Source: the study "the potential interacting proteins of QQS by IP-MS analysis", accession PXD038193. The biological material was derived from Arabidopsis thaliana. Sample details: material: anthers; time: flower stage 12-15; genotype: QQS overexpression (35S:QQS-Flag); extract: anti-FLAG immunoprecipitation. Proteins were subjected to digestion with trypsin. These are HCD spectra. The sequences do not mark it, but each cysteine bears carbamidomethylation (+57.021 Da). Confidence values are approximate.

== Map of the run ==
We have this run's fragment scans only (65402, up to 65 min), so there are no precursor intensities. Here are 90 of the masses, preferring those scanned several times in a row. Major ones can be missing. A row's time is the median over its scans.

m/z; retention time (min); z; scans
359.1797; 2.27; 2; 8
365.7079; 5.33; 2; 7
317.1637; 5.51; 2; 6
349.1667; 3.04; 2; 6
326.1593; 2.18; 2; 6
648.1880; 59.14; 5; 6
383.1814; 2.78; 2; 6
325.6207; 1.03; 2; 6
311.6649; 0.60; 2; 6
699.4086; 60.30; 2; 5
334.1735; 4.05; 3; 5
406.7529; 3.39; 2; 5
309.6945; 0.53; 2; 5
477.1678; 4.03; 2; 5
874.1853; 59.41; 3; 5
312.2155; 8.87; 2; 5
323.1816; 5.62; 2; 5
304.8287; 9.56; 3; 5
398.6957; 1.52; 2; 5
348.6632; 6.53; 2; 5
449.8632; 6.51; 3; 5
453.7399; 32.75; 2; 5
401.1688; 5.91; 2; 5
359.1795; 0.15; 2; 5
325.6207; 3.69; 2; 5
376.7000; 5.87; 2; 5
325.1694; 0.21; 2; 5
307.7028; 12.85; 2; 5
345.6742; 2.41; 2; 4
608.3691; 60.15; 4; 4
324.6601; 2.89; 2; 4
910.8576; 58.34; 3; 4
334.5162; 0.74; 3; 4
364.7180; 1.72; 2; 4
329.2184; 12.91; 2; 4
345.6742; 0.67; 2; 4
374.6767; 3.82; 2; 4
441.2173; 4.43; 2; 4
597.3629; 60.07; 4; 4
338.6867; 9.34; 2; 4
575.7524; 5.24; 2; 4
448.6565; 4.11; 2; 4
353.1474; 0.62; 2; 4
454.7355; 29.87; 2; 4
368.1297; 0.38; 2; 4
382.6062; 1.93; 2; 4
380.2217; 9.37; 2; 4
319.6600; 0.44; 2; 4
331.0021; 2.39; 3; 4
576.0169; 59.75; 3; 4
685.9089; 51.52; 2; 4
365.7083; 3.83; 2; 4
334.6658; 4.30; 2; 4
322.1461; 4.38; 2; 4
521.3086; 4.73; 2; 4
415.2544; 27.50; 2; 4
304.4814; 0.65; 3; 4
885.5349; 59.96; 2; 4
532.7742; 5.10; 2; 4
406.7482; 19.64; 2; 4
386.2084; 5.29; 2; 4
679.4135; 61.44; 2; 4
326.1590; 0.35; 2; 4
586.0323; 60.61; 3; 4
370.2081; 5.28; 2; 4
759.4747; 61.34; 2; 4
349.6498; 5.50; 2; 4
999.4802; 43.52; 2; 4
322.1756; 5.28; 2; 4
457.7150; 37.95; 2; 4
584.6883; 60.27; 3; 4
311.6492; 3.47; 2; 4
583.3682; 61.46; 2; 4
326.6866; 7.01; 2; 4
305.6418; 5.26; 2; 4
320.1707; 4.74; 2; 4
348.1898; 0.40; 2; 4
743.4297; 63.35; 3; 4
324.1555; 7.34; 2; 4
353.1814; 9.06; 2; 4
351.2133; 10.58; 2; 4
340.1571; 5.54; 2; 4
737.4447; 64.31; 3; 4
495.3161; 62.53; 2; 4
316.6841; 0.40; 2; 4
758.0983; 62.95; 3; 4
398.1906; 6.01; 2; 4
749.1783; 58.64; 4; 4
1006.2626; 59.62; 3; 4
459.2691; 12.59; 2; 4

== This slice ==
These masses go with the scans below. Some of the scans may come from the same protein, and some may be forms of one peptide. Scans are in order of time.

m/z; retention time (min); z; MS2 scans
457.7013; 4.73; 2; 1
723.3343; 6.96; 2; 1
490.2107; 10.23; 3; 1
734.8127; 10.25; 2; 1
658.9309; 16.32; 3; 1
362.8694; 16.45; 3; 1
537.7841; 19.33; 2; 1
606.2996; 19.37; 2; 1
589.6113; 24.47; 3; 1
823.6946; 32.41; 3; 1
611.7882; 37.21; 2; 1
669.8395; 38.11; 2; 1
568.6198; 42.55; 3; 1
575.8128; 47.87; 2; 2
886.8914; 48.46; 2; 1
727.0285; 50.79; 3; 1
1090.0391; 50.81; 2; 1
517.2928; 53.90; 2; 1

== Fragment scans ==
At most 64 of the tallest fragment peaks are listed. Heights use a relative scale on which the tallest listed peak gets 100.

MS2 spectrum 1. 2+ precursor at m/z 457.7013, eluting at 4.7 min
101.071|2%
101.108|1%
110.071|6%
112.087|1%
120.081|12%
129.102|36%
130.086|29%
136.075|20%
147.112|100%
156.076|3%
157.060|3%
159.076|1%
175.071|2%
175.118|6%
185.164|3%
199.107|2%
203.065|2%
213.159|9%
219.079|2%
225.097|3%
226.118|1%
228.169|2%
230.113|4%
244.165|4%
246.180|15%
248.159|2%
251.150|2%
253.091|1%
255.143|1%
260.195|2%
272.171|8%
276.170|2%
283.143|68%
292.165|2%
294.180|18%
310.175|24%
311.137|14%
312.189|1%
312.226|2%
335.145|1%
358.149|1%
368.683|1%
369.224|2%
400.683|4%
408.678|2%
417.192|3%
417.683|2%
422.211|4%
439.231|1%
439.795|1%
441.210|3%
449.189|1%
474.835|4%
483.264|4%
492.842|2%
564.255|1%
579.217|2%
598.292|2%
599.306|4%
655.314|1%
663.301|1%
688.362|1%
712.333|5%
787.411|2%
Best match: SDGGDGGPPR (90%)
Peak assignments: y2 272.171, y1 175.118, y8 712.333, y5 483.264, b2 203.065, a2 175.071, y6 598.292, y3 369.224, imm(R-NH3) 112.087, precursor-NH3++ 449.189, y2-NH3 255.143, y7 655.314

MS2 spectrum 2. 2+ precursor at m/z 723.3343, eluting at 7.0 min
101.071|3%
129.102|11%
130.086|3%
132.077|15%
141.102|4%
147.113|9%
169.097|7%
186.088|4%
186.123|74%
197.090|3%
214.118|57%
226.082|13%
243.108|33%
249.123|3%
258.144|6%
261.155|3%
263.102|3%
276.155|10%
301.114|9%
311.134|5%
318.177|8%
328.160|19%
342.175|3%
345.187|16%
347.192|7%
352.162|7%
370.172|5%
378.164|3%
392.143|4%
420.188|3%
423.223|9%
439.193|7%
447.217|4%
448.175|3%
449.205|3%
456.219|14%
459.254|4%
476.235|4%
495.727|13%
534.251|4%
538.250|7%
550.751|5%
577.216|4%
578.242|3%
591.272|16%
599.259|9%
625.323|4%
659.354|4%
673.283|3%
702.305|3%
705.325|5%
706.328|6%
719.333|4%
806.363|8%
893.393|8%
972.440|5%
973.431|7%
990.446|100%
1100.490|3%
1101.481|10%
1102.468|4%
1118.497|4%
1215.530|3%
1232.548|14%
Best match: NVNQPSSQGSEGNK (99%)
Peak assignments: y10 990.446, a2 186.123, b2 214.118, int. NQ 243.108, b3 328.160, y6 591.272, b4 456.219, y12 1232.548, y10++ 495.727, y1-H2O 129.102, y11-NH3 1101.481, int. EGN 301.114, y1 147.113, y9 893.393, y3 318.177, y8 806.363, b4-NH3 439.193, y10-H2O 972.440, y11-H2O++ 550.751, b3-NH3 311.134, int. QG 186.088, y11 1118.497, y4 447.217, y5 534.251, y7 719.333, y7-NH3 702.305, y12-NH3 1215.530, b2-NH3 197.090, int. VNQ 342.175, y11-H2O 1100.490, y2 261.155, imm(Q) 101.071, y1-NH3 130.086

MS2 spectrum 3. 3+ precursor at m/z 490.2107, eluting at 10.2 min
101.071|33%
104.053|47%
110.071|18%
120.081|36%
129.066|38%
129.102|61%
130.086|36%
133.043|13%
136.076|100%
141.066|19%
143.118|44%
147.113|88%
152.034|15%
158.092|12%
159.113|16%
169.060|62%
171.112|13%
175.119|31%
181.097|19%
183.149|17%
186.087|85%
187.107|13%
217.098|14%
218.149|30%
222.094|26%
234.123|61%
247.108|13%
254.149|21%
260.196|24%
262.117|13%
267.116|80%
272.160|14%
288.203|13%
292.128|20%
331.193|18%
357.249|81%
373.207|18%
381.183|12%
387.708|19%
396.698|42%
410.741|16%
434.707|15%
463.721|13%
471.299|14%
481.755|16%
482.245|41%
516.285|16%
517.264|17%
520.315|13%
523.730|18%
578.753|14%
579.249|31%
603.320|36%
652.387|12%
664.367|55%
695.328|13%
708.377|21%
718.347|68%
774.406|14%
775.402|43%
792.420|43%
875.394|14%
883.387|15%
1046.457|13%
Best match: MYQYGDGHGSPEK (75%)
Peak assignments: imm(Y) 136.076, y1 147.113, a2 267.116, y1-H2O 129.102, imm(M) 104.053, y1-NH3 130.086, imm(Q) 101.071, y11-NH3++ 579.249, y10++ 523.730, y3 373.207, imm(H) 110.071, y5 517.264, y9 883.387, y11-H2O++ 578.753, y10 1046.457, y3++ 187.107

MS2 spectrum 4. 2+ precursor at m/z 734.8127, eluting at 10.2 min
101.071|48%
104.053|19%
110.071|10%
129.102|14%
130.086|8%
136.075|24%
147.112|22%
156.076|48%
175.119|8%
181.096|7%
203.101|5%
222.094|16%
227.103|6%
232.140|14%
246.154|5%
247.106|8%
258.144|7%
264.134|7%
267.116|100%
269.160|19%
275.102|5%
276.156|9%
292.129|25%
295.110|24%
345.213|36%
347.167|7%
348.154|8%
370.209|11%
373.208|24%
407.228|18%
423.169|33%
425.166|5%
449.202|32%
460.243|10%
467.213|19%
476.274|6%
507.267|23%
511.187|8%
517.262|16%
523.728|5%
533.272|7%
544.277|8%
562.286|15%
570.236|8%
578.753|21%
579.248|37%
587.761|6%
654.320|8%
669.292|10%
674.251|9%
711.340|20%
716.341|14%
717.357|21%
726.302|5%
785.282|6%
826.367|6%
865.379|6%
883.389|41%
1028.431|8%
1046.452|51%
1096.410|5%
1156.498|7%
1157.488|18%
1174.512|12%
Best match: MYQYGDGHGSPEK (99%)
Peak assignments: a2 267.116, y10 1046.452, imm(Q) 101.071, y9 883.389, y11-NH3++ 579.248, b3 423.169, int. YQ 292.129, imm(Y) 136.075, b2 295.110, y3 373.208, y1 147.112, y11-H2O++ 578.753, y7 711.340, imm(M) 104.053, y11-NH3 1157.488, y5 517.262, y1-H2O 129.102, y11 1174.512, imm(H) 110.071, y4 460.243, y12++ 669.292, y2 276.156, y1-NH3 130.086, y6 654.320, int. YQ-CO 264.134, y7-H2O++ 347.167, y2-H2O 258.144, y11-H2O 1156.498, y8 826.367, y11++ 587.761, y9-H2O 865.379, int. PE 227.103, b10 1096.410, y10++ 523.728, precursor-NH3++ 726.302

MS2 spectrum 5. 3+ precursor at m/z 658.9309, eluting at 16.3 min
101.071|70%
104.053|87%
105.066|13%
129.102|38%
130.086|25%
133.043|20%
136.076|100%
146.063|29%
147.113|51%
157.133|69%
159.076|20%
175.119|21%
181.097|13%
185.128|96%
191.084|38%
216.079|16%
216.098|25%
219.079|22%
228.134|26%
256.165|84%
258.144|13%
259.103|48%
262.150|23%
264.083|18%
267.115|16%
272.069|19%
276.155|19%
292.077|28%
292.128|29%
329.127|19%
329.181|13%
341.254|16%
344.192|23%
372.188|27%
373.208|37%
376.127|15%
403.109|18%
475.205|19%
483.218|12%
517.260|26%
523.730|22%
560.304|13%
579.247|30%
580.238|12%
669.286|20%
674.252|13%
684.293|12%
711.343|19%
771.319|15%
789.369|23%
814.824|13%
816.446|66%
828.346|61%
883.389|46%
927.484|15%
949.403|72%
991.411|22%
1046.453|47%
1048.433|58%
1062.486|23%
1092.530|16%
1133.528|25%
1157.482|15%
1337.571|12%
Relative to scan 4, this peptide measures about 506.16 Da heavier. Shared peaks include that scan's y2, y3, y5, y7, y9, y10, y10++ and y12++.
Best match: MSQCMYQYGDGHGSPEK (99%)
Peak assignments: imm(Y) 136.076, imm(M) 104.053, imm(Q) 101.071, y1 147.113, y10 1046.453, y9 883.389, a2 191.084, y1-H2O 129.102, y3 373.208, y11-NH3++ 579.247, y5 517.260, y1-NH3 130.086, b2 219.079, y10++ 523.730, imm(C(cam)) 133.043, y12++ 669.286, y7 711.343, y2 276.155, b3-H2O 329.127, int. SQC 376.127, y11-NH3 1157.482, y2-H2O 258.144, y14++ 814.824, y12 1337.571

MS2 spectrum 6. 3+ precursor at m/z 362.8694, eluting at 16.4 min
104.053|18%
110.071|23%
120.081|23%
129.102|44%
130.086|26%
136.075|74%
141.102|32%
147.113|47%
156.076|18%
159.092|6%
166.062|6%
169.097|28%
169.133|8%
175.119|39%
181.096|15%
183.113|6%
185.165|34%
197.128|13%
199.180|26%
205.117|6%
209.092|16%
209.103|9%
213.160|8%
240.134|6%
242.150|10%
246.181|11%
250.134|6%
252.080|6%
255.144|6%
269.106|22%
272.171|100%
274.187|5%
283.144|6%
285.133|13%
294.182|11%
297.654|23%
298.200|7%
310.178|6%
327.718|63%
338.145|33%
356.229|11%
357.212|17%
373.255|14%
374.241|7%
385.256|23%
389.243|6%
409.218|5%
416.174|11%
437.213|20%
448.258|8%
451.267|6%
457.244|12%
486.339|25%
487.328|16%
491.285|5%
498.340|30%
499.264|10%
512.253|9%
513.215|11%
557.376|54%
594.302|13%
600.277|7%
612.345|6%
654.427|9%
Best match: AHEVYLQVK (99%)
Peak assignments: imm(Y) 136.075, y1 147.113, y1-H2O 129.102, b3 338.145, y1-NH3 130.086, imm(H) 110.071, b4 437.213, y3-NH3 357.212, y4 487.328, y2 246.181, y3-H2O 356.229, b2 209.103, y3 374.241, b5 600.277, a4 409.218

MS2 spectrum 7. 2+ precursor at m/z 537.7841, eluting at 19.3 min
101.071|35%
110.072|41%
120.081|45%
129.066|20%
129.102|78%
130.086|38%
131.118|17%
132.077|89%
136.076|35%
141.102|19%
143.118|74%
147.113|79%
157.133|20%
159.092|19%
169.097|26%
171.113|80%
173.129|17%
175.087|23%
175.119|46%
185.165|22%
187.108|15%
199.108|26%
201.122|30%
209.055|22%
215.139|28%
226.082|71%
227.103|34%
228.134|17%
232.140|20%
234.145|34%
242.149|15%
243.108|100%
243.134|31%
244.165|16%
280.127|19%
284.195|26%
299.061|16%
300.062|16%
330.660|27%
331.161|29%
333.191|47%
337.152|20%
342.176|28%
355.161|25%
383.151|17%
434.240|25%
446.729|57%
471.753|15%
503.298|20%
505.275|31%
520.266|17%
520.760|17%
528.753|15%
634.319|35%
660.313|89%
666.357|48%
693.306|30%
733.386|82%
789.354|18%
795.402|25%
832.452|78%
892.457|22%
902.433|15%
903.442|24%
Best match: NQVVEATWK (99%)
Peak assignments: b2 243.108, y6 733.386, y1 147.113, y1-H2O 129.102, y7 832.452, b2-NH3 226.082, y2 333.191, y1-NH3 130.086, imm(Q) 101.071, y5 634.319, y4 505.275, b3 342.176, y3 434.240, imm(W) 159.092, y8-H2O++ 471.753

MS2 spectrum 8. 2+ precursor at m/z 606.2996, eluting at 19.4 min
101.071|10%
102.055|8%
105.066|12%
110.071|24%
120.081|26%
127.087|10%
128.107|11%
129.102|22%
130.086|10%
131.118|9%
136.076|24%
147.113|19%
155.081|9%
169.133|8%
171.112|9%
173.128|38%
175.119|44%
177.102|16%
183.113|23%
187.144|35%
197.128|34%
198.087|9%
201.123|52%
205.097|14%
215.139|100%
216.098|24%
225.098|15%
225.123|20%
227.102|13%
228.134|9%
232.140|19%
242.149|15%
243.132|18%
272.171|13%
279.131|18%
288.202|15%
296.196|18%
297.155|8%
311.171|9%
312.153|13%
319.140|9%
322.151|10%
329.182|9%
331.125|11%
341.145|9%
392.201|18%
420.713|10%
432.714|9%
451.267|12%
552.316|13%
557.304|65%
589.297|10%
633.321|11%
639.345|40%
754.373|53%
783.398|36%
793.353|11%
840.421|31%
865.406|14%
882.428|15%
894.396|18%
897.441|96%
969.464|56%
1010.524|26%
Best match: ELSQDSTYLR (99%)
Peak assignments: a2 215.139, y8 969.464, y6 754.373, y1 175.119, y5 639.345, imm(Y) 136.076, b2-H2O 225.123, b2 243.132, y7 882.428, y2 288.202, y7-NH3 865.406, y4 552.316, b3-H2O 312.153, y3 451.267, int. SQD 331.125, imm(Q) 101.071, y5-H2O++ 311.171, y7-H2O++ 432.714, int. LSQ 329.182, a1 102.055
Likely interfering peptide: VTIGGPEPVEGR/2 at m/z 605.82, with b2 201.123, y2 232.140, y5 557.304, y7 783.398, y8 840.421, y9 897.441, y10 1010.524

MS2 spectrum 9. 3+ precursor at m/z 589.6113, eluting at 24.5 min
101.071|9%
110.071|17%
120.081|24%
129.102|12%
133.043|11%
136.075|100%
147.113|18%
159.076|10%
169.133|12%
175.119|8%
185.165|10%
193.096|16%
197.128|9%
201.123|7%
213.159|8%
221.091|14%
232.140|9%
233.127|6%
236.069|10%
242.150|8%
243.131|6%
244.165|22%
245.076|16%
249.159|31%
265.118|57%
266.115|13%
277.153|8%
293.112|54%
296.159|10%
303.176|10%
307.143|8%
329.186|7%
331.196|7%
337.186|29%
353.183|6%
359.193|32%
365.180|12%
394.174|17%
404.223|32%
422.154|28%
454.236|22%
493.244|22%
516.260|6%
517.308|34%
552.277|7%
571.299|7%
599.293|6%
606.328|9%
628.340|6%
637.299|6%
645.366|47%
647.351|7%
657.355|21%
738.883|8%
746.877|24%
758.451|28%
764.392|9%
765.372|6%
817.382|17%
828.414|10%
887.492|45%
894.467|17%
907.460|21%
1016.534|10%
Best match: TLHEAFSGCGTIVSCK (90%)
Peak assignments: imm(F) 120.081, y4 493.244, y1 147.113, y3 394.174, imm(H) 110.071, y1-H2O 129.102, imm(C(cam)) 133.043, b2-H2O 197.128, y7 764.392, y5 606.328, y2 307.143, b5 552.277
Likely interfering peptide: YEELQITAGR/2 at m/z 590.30, with y1 175.119, y2 232.140, b2 293.112, y3 303.176, y4 404.223, b3 422.154, y5 517.308, y6 645.366, y7 758.451, y8 887.492, y9 1016.534

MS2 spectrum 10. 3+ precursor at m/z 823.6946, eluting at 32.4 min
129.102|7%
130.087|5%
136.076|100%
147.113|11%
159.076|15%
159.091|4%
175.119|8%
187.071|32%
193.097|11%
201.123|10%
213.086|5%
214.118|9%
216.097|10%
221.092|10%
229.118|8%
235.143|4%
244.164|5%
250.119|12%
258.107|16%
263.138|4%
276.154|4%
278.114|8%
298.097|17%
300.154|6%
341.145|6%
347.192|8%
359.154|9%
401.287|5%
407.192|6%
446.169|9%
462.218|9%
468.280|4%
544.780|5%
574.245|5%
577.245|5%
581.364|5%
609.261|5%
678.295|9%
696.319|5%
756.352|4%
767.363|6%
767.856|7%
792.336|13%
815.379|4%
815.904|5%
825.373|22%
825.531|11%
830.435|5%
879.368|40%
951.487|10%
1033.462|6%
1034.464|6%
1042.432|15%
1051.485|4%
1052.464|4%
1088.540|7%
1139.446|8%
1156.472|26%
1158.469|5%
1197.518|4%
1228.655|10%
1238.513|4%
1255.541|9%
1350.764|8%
Best match: DAATNTSLGYGYVNYSNTDDAEK (99%)
Peak assignments: imm(Y) 136.076, y8 879.368, b2 187.071, y10 1156.472, b3 258.107, a2 159.076, y9 1042.432, y7 792.336, int. NY-CO 250.119, int. GY-CO 193.097, y1 147.113, int. SL 201.123, int. GY 221.092, int. TN 216.097, y6 678.295, int. VN 214.118, y4 462.218, y11 1255.541, b4 359.154, int. NY 278.114, y3 347.192, y10-NH3 1139.446, y1-H2O 129.102, b4-H2O 341.145, b11-H2O isotope 1034.464, b11-H2O 1033.462, b6 574.245, y5 577.245, y1-NH3 130.087, b8-H2O 756.352, int. YV 263.138, y11-NH3 1238.513, y2 276.154, int. YV-CO 235.143

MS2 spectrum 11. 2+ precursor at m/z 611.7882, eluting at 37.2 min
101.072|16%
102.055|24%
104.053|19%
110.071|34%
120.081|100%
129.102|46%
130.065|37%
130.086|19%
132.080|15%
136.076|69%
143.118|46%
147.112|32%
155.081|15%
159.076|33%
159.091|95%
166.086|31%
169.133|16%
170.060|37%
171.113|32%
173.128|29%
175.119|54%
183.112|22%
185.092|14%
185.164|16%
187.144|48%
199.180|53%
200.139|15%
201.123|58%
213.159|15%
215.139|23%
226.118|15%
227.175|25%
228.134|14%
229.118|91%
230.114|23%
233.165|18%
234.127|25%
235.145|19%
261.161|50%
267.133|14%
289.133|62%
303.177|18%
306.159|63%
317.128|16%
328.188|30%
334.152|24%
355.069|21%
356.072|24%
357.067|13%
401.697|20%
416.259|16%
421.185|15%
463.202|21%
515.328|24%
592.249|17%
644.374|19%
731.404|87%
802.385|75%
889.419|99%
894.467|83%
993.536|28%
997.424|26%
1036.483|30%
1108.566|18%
Best match: WFSPLECGAR (99%)
Peak assignments: imm(F) 120.081, y8 889.419, imm(W) 159.091, y7 802.385, a2 306.159, y1 175.119, y9 1036.483, imm(E) 102.055, b2 334.152, y4 463.202, y7++ 401.697, y3 303.177, y5 592.249, b3 421.185
Likely interfering peptide: LDVYSEVLQR/2 at m/z 611.33, with b2 229.118, b3 328.188, y3 416.259, y4 515.328, y5 644.374, y6 731.404, y7 894.467, y8 993.536, y9 1108.566

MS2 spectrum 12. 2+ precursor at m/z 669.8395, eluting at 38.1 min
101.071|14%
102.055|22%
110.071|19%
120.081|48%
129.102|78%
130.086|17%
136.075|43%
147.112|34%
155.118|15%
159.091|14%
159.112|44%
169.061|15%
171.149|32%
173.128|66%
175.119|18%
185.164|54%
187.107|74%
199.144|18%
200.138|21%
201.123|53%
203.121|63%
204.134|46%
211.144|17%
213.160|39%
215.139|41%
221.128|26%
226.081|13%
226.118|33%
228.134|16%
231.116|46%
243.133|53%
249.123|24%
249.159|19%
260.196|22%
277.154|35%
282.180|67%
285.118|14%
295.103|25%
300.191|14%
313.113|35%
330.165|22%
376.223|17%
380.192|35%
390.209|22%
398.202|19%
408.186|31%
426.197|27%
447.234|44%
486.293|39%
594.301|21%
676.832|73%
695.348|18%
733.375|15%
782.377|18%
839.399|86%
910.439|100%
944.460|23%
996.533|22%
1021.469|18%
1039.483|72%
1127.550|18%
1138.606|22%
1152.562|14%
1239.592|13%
Best match: VSIEAGSTFGWGK (99%)
Peak assignments: y9 910.439, y8 839.399, y1-H2O 129.102, b2 187.107, y10 1039.483, b3-H2O 282.180, imm(F) 120.081, y2 204.134, a2 159.112, y4 447.234, y1 147.112, imm(E) 102.055, int. SIE 330.165, y3 390.209, y5 594.301, y10-H2O 1021.469, y7 782.377, y6 695.348, y1-NH3 130.086, b3 300.191, y11 1152.562, imm(W) 159.091, y12 1239.592

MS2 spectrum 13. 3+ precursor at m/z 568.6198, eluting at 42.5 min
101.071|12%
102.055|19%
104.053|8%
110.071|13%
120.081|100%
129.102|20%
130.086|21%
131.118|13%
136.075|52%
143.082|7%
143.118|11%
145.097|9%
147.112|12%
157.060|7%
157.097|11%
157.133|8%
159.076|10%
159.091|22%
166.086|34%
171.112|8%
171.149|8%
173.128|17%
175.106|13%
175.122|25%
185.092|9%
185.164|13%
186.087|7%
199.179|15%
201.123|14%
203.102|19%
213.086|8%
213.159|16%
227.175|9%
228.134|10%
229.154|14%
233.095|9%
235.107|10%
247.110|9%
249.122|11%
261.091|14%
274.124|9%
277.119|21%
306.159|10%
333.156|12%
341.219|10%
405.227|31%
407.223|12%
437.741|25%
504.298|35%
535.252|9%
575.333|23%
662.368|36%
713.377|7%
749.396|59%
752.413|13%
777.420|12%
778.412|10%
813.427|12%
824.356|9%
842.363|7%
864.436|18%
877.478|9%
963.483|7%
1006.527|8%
Best match: TTFGQYGSISSAVVMR (99%)
Peak assignments: imm(F) 120.081, y7 749.396, imm(Y) 136.075, y6 662.368, y4 504.298, y3 405.227, y1 175.122, y5 575.333, b2 203.102, int. SI-CO 173.128, int. SI 201.123, a2 175.106, int. FGQ 333.156, imm(Q) 101.071, int. AV-CO 143.118, int. TF 249.122, y2 306.159, int. SA 159.076, b8-H2O 824.356, b2-H2O 185.092, b5 535.252, imm(M) 104.053, int. AV 171.112, y10 1006.527, int. GQ 186.087, b8 842.363

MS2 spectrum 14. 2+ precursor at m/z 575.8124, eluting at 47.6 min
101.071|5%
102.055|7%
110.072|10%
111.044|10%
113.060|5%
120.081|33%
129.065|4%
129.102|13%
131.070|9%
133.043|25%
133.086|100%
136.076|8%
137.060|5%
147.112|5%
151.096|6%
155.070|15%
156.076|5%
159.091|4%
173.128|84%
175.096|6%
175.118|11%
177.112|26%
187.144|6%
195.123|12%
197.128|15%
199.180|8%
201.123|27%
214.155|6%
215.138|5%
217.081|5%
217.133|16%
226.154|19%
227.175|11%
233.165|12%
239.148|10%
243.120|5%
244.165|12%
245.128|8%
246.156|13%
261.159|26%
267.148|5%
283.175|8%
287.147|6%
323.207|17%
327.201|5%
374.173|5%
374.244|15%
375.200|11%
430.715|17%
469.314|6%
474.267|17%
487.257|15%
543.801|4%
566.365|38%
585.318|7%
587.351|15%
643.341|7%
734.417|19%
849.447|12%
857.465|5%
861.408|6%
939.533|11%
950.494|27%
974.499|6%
Best match: SLTDFLVEAR (90%)
Peak assignments: a2 173.128, imm(F) 120.081, b2 201.123, y8 950.494, y6 734.417, y4 474.267, y5 587.351, y2 246.156, y7 849.447, y1 175.118, y3 375.200, imm(E) 102.055

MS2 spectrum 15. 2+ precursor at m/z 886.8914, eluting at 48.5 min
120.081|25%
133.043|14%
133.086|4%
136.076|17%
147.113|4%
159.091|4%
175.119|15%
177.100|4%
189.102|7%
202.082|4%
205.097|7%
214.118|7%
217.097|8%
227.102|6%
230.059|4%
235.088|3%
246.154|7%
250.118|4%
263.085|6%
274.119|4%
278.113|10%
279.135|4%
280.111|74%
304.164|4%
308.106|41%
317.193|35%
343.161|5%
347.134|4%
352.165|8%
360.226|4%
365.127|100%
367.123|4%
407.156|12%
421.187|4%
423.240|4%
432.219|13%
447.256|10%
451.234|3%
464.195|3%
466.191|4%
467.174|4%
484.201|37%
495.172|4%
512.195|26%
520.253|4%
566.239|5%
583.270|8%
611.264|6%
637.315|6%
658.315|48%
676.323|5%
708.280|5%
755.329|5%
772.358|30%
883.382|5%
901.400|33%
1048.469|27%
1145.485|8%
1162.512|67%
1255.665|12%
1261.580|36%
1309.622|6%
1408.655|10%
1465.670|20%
Best match: CFGFVNFENPEDAAR (99%)
Peak assignments: b3 365.127, a2 280.111, y10 1162.512, y6 658.315, b2 308.106, a4 484.201, y11 1261.580, y3 317.193, y8 901.400, y7 772.358, y9 1048.469, b4 512.195, imm(F) 120.081, y13 1465.670, y1 175.119, a1 133.043, y4 432.219, y12 1408.655, int. FGF 352.165, y10-NH3 1145.485, a5 583.270, y2 246.154, int. FG 205.097, int. VN 214.118, b5 611.264, int. PE 227.102, y8-H2O 883.382, y7-NH3 755.329, b6-NH3 708.280, int. GFV 304.164, int. FG-CO 177.100, int. FGFV 451.234

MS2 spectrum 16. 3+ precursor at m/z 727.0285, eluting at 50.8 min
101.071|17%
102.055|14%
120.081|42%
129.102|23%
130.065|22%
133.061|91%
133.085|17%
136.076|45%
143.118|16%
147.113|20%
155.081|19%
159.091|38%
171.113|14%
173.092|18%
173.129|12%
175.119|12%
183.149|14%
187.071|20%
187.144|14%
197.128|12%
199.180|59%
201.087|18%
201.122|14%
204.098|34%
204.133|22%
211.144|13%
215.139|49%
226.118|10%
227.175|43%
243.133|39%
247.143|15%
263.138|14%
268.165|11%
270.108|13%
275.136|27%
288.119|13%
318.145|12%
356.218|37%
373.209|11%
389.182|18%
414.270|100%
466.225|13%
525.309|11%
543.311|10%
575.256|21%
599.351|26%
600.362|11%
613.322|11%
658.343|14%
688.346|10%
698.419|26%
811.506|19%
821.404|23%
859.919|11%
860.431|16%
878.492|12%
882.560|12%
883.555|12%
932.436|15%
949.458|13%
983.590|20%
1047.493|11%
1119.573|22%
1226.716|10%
Best match: AESLGPGYWVGIQYDEPLGK (99%)
Peak assignments: y4 414.270, imm(Y) 136.076, imm(W) 159.091, y7 821.404, y1-H2O 129.102, y2 204.133, y10 1119.573, y1 147.113, b2 201.087, a2 173.092, imm(Q) 101.071, y8-NH3 932.436, imm(E) 102.055, y6 658.343, y8-H2O++ 466.225, b3-H2O 270.108, y8 949.458, b3 288.119, int. PGY 318.145, y5-H2O 525.309, int. LGP 268.165, y5 543.311

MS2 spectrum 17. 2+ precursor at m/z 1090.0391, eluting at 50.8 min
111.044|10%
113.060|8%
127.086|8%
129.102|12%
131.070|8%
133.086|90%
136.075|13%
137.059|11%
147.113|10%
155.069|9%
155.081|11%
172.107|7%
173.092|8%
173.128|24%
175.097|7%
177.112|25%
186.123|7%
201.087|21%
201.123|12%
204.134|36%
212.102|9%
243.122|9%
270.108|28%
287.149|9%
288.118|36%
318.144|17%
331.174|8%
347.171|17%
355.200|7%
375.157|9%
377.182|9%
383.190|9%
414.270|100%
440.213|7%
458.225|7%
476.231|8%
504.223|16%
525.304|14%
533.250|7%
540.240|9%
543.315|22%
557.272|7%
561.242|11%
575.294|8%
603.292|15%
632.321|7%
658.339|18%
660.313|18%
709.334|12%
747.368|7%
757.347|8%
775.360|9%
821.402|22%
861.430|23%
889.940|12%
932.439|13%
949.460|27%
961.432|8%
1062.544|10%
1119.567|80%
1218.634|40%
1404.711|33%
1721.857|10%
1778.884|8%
Same neutral mass as scan 16, in a different charge state and at about the same time. The peaks in common include that scan's y1, y2, y4, y5, y6, y7, y8 and y10.
Best match: AESLGPGYWVGIQYDEPLGK (99%)
Peak assignments: y4 414.270, y10 1119.567, y11 1218.634, b3 288.118, y2 204.134, y12 1404.711, b3-H2O 270.108, y8 949.460, int. SL-CO 173.128, y15++ 861.430, y5 543.315, y7 821.402, b2 201.087, y6 658.339, int. PGYWVG 660.313, int. PGY 318.144, int. PGYW 504.223, int. PGYWV 603.292, y5-H2O 525.304, y8-NH3 932.439, imm(Y) 136.075, y1-H2O 129.102, int. SL 201.123, y16++ 889.940, int. GP 155.081, y15 1721.857, y9 1062.544, y1 147.113, b8 775.360, b4-H2O 383.190, int. GPG 212.102, y16 1778.884, b8-H2O 757.347, a2 173.092, b9 961.432, int. GP-CO 127.086, b5 458.225, b5-H2O 440.213, int. SLGP 355.200, a8 747.368, y2-H2O 186.123

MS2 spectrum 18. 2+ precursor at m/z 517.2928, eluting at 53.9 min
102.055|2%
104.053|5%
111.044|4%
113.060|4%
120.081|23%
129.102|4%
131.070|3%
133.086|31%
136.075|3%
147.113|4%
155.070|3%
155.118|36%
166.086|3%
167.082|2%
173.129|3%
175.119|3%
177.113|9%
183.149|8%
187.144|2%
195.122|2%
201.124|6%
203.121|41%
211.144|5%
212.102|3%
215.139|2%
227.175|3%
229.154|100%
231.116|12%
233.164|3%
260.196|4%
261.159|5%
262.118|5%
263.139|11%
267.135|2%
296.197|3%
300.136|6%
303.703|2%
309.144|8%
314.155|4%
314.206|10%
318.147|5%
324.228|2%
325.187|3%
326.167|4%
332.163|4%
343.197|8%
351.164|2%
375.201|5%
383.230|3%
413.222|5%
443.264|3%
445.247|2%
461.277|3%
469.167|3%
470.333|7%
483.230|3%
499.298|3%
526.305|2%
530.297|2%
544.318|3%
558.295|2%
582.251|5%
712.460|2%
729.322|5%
Best match: VMSLLFNPI (99%)
Peak assignments: y2 229.154, a2 203.121, imm(F) 120.081, b2 231.116, int. SLL 314.206, y3 343.197, b3-H2O 300.136, int. SL 201.124, int. FN 262.118, y2-H2O 211.144, b3 318.147, int. LF 261.159, imm(M) 104.053, int. LFN 375.201, b4-H2O 413.222, int. MSL-H2O 314.155, y3-NH3 326.167, int. MSL 332.163, y3-H2O 325.187, int. SL-CO 173.129, int. LF-CO 233.164, int. SLL-H2O 296.197, int. NP 212.102, int. LL 227.175, int. SLLF 461.277, b5 544.318, int. MSLL 445.247, b5-H2O 526.305

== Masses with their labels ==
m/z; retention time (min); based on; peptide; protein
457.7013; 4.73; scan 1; SDGGDGGPPR; ELT5
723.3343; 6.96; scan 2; NVNQPSSQGSEGNK; PAB4
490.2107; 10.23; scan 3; MYQYGDGHGSPEK (uncertain); TPS10, if the peptide is right
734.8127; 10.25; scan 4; MYQYGDGHGSPEK; TPS10
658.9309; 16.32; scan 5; MSQCMYQYGDGHGSPEK; TPS10
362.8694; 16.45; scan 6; AHEVYLQVK; ELT5
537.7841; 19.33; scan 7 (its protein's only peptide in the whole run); NQVVEATWK; GCL1 (rests on one peptide)
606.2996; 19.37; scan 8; ELSQDSTYLR; ELT5
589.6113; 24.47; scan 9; TLHEAFSGCGTIVSCK; PAB4
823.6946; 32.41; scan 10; DAATNTSLGYGYVNYSNTDDAEK; PAB4
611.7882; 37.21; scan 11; WFSPLECGAR; ELT5
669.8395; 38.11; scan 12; VSIEAGSTFGWGK; TKL-2
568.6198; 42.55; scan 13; TTFGQYGSISSAVVMR; PAB4
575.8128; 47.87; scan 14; SLTDFLVEAR; ELT5
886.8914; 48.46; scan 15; CFGFVNFENPEDAAR; PAB4
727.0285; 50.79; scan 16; AESLGPGYWVGIQYDEPLGK; TFCB
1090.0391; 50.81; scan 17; AESLGPGYWVGIQYDEPLGK; TFCB
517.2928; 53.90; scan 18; VMSLLFNPI; TPS10

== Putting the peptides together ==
- Scans 1, 6, 8, 11 and 14: 5 peptides of Esterase/lipase/thioesterase family protein (ELT5, A0A1R7T3H9). These scans cover residues 71-80, 85-104, 605-614 and 662-670 of its 716 residues.
- Scans 2, 9, 10, 13 and 15: 5 peptides of Polyadenylate-binding protein 4 (PAB4, O22173). These scans cover residues 80-102, 149-164, 243-258, 266-280 and 632-645 of its 662 residues.
- Scans 4, 5 and 18: 3 peptides of Tricyclene synthase, chloroplastic (TPS10, Q9ZUH4). These scans cover residues 557-573 and 580-588 of its 591 residues. Scan 3 may belong here too.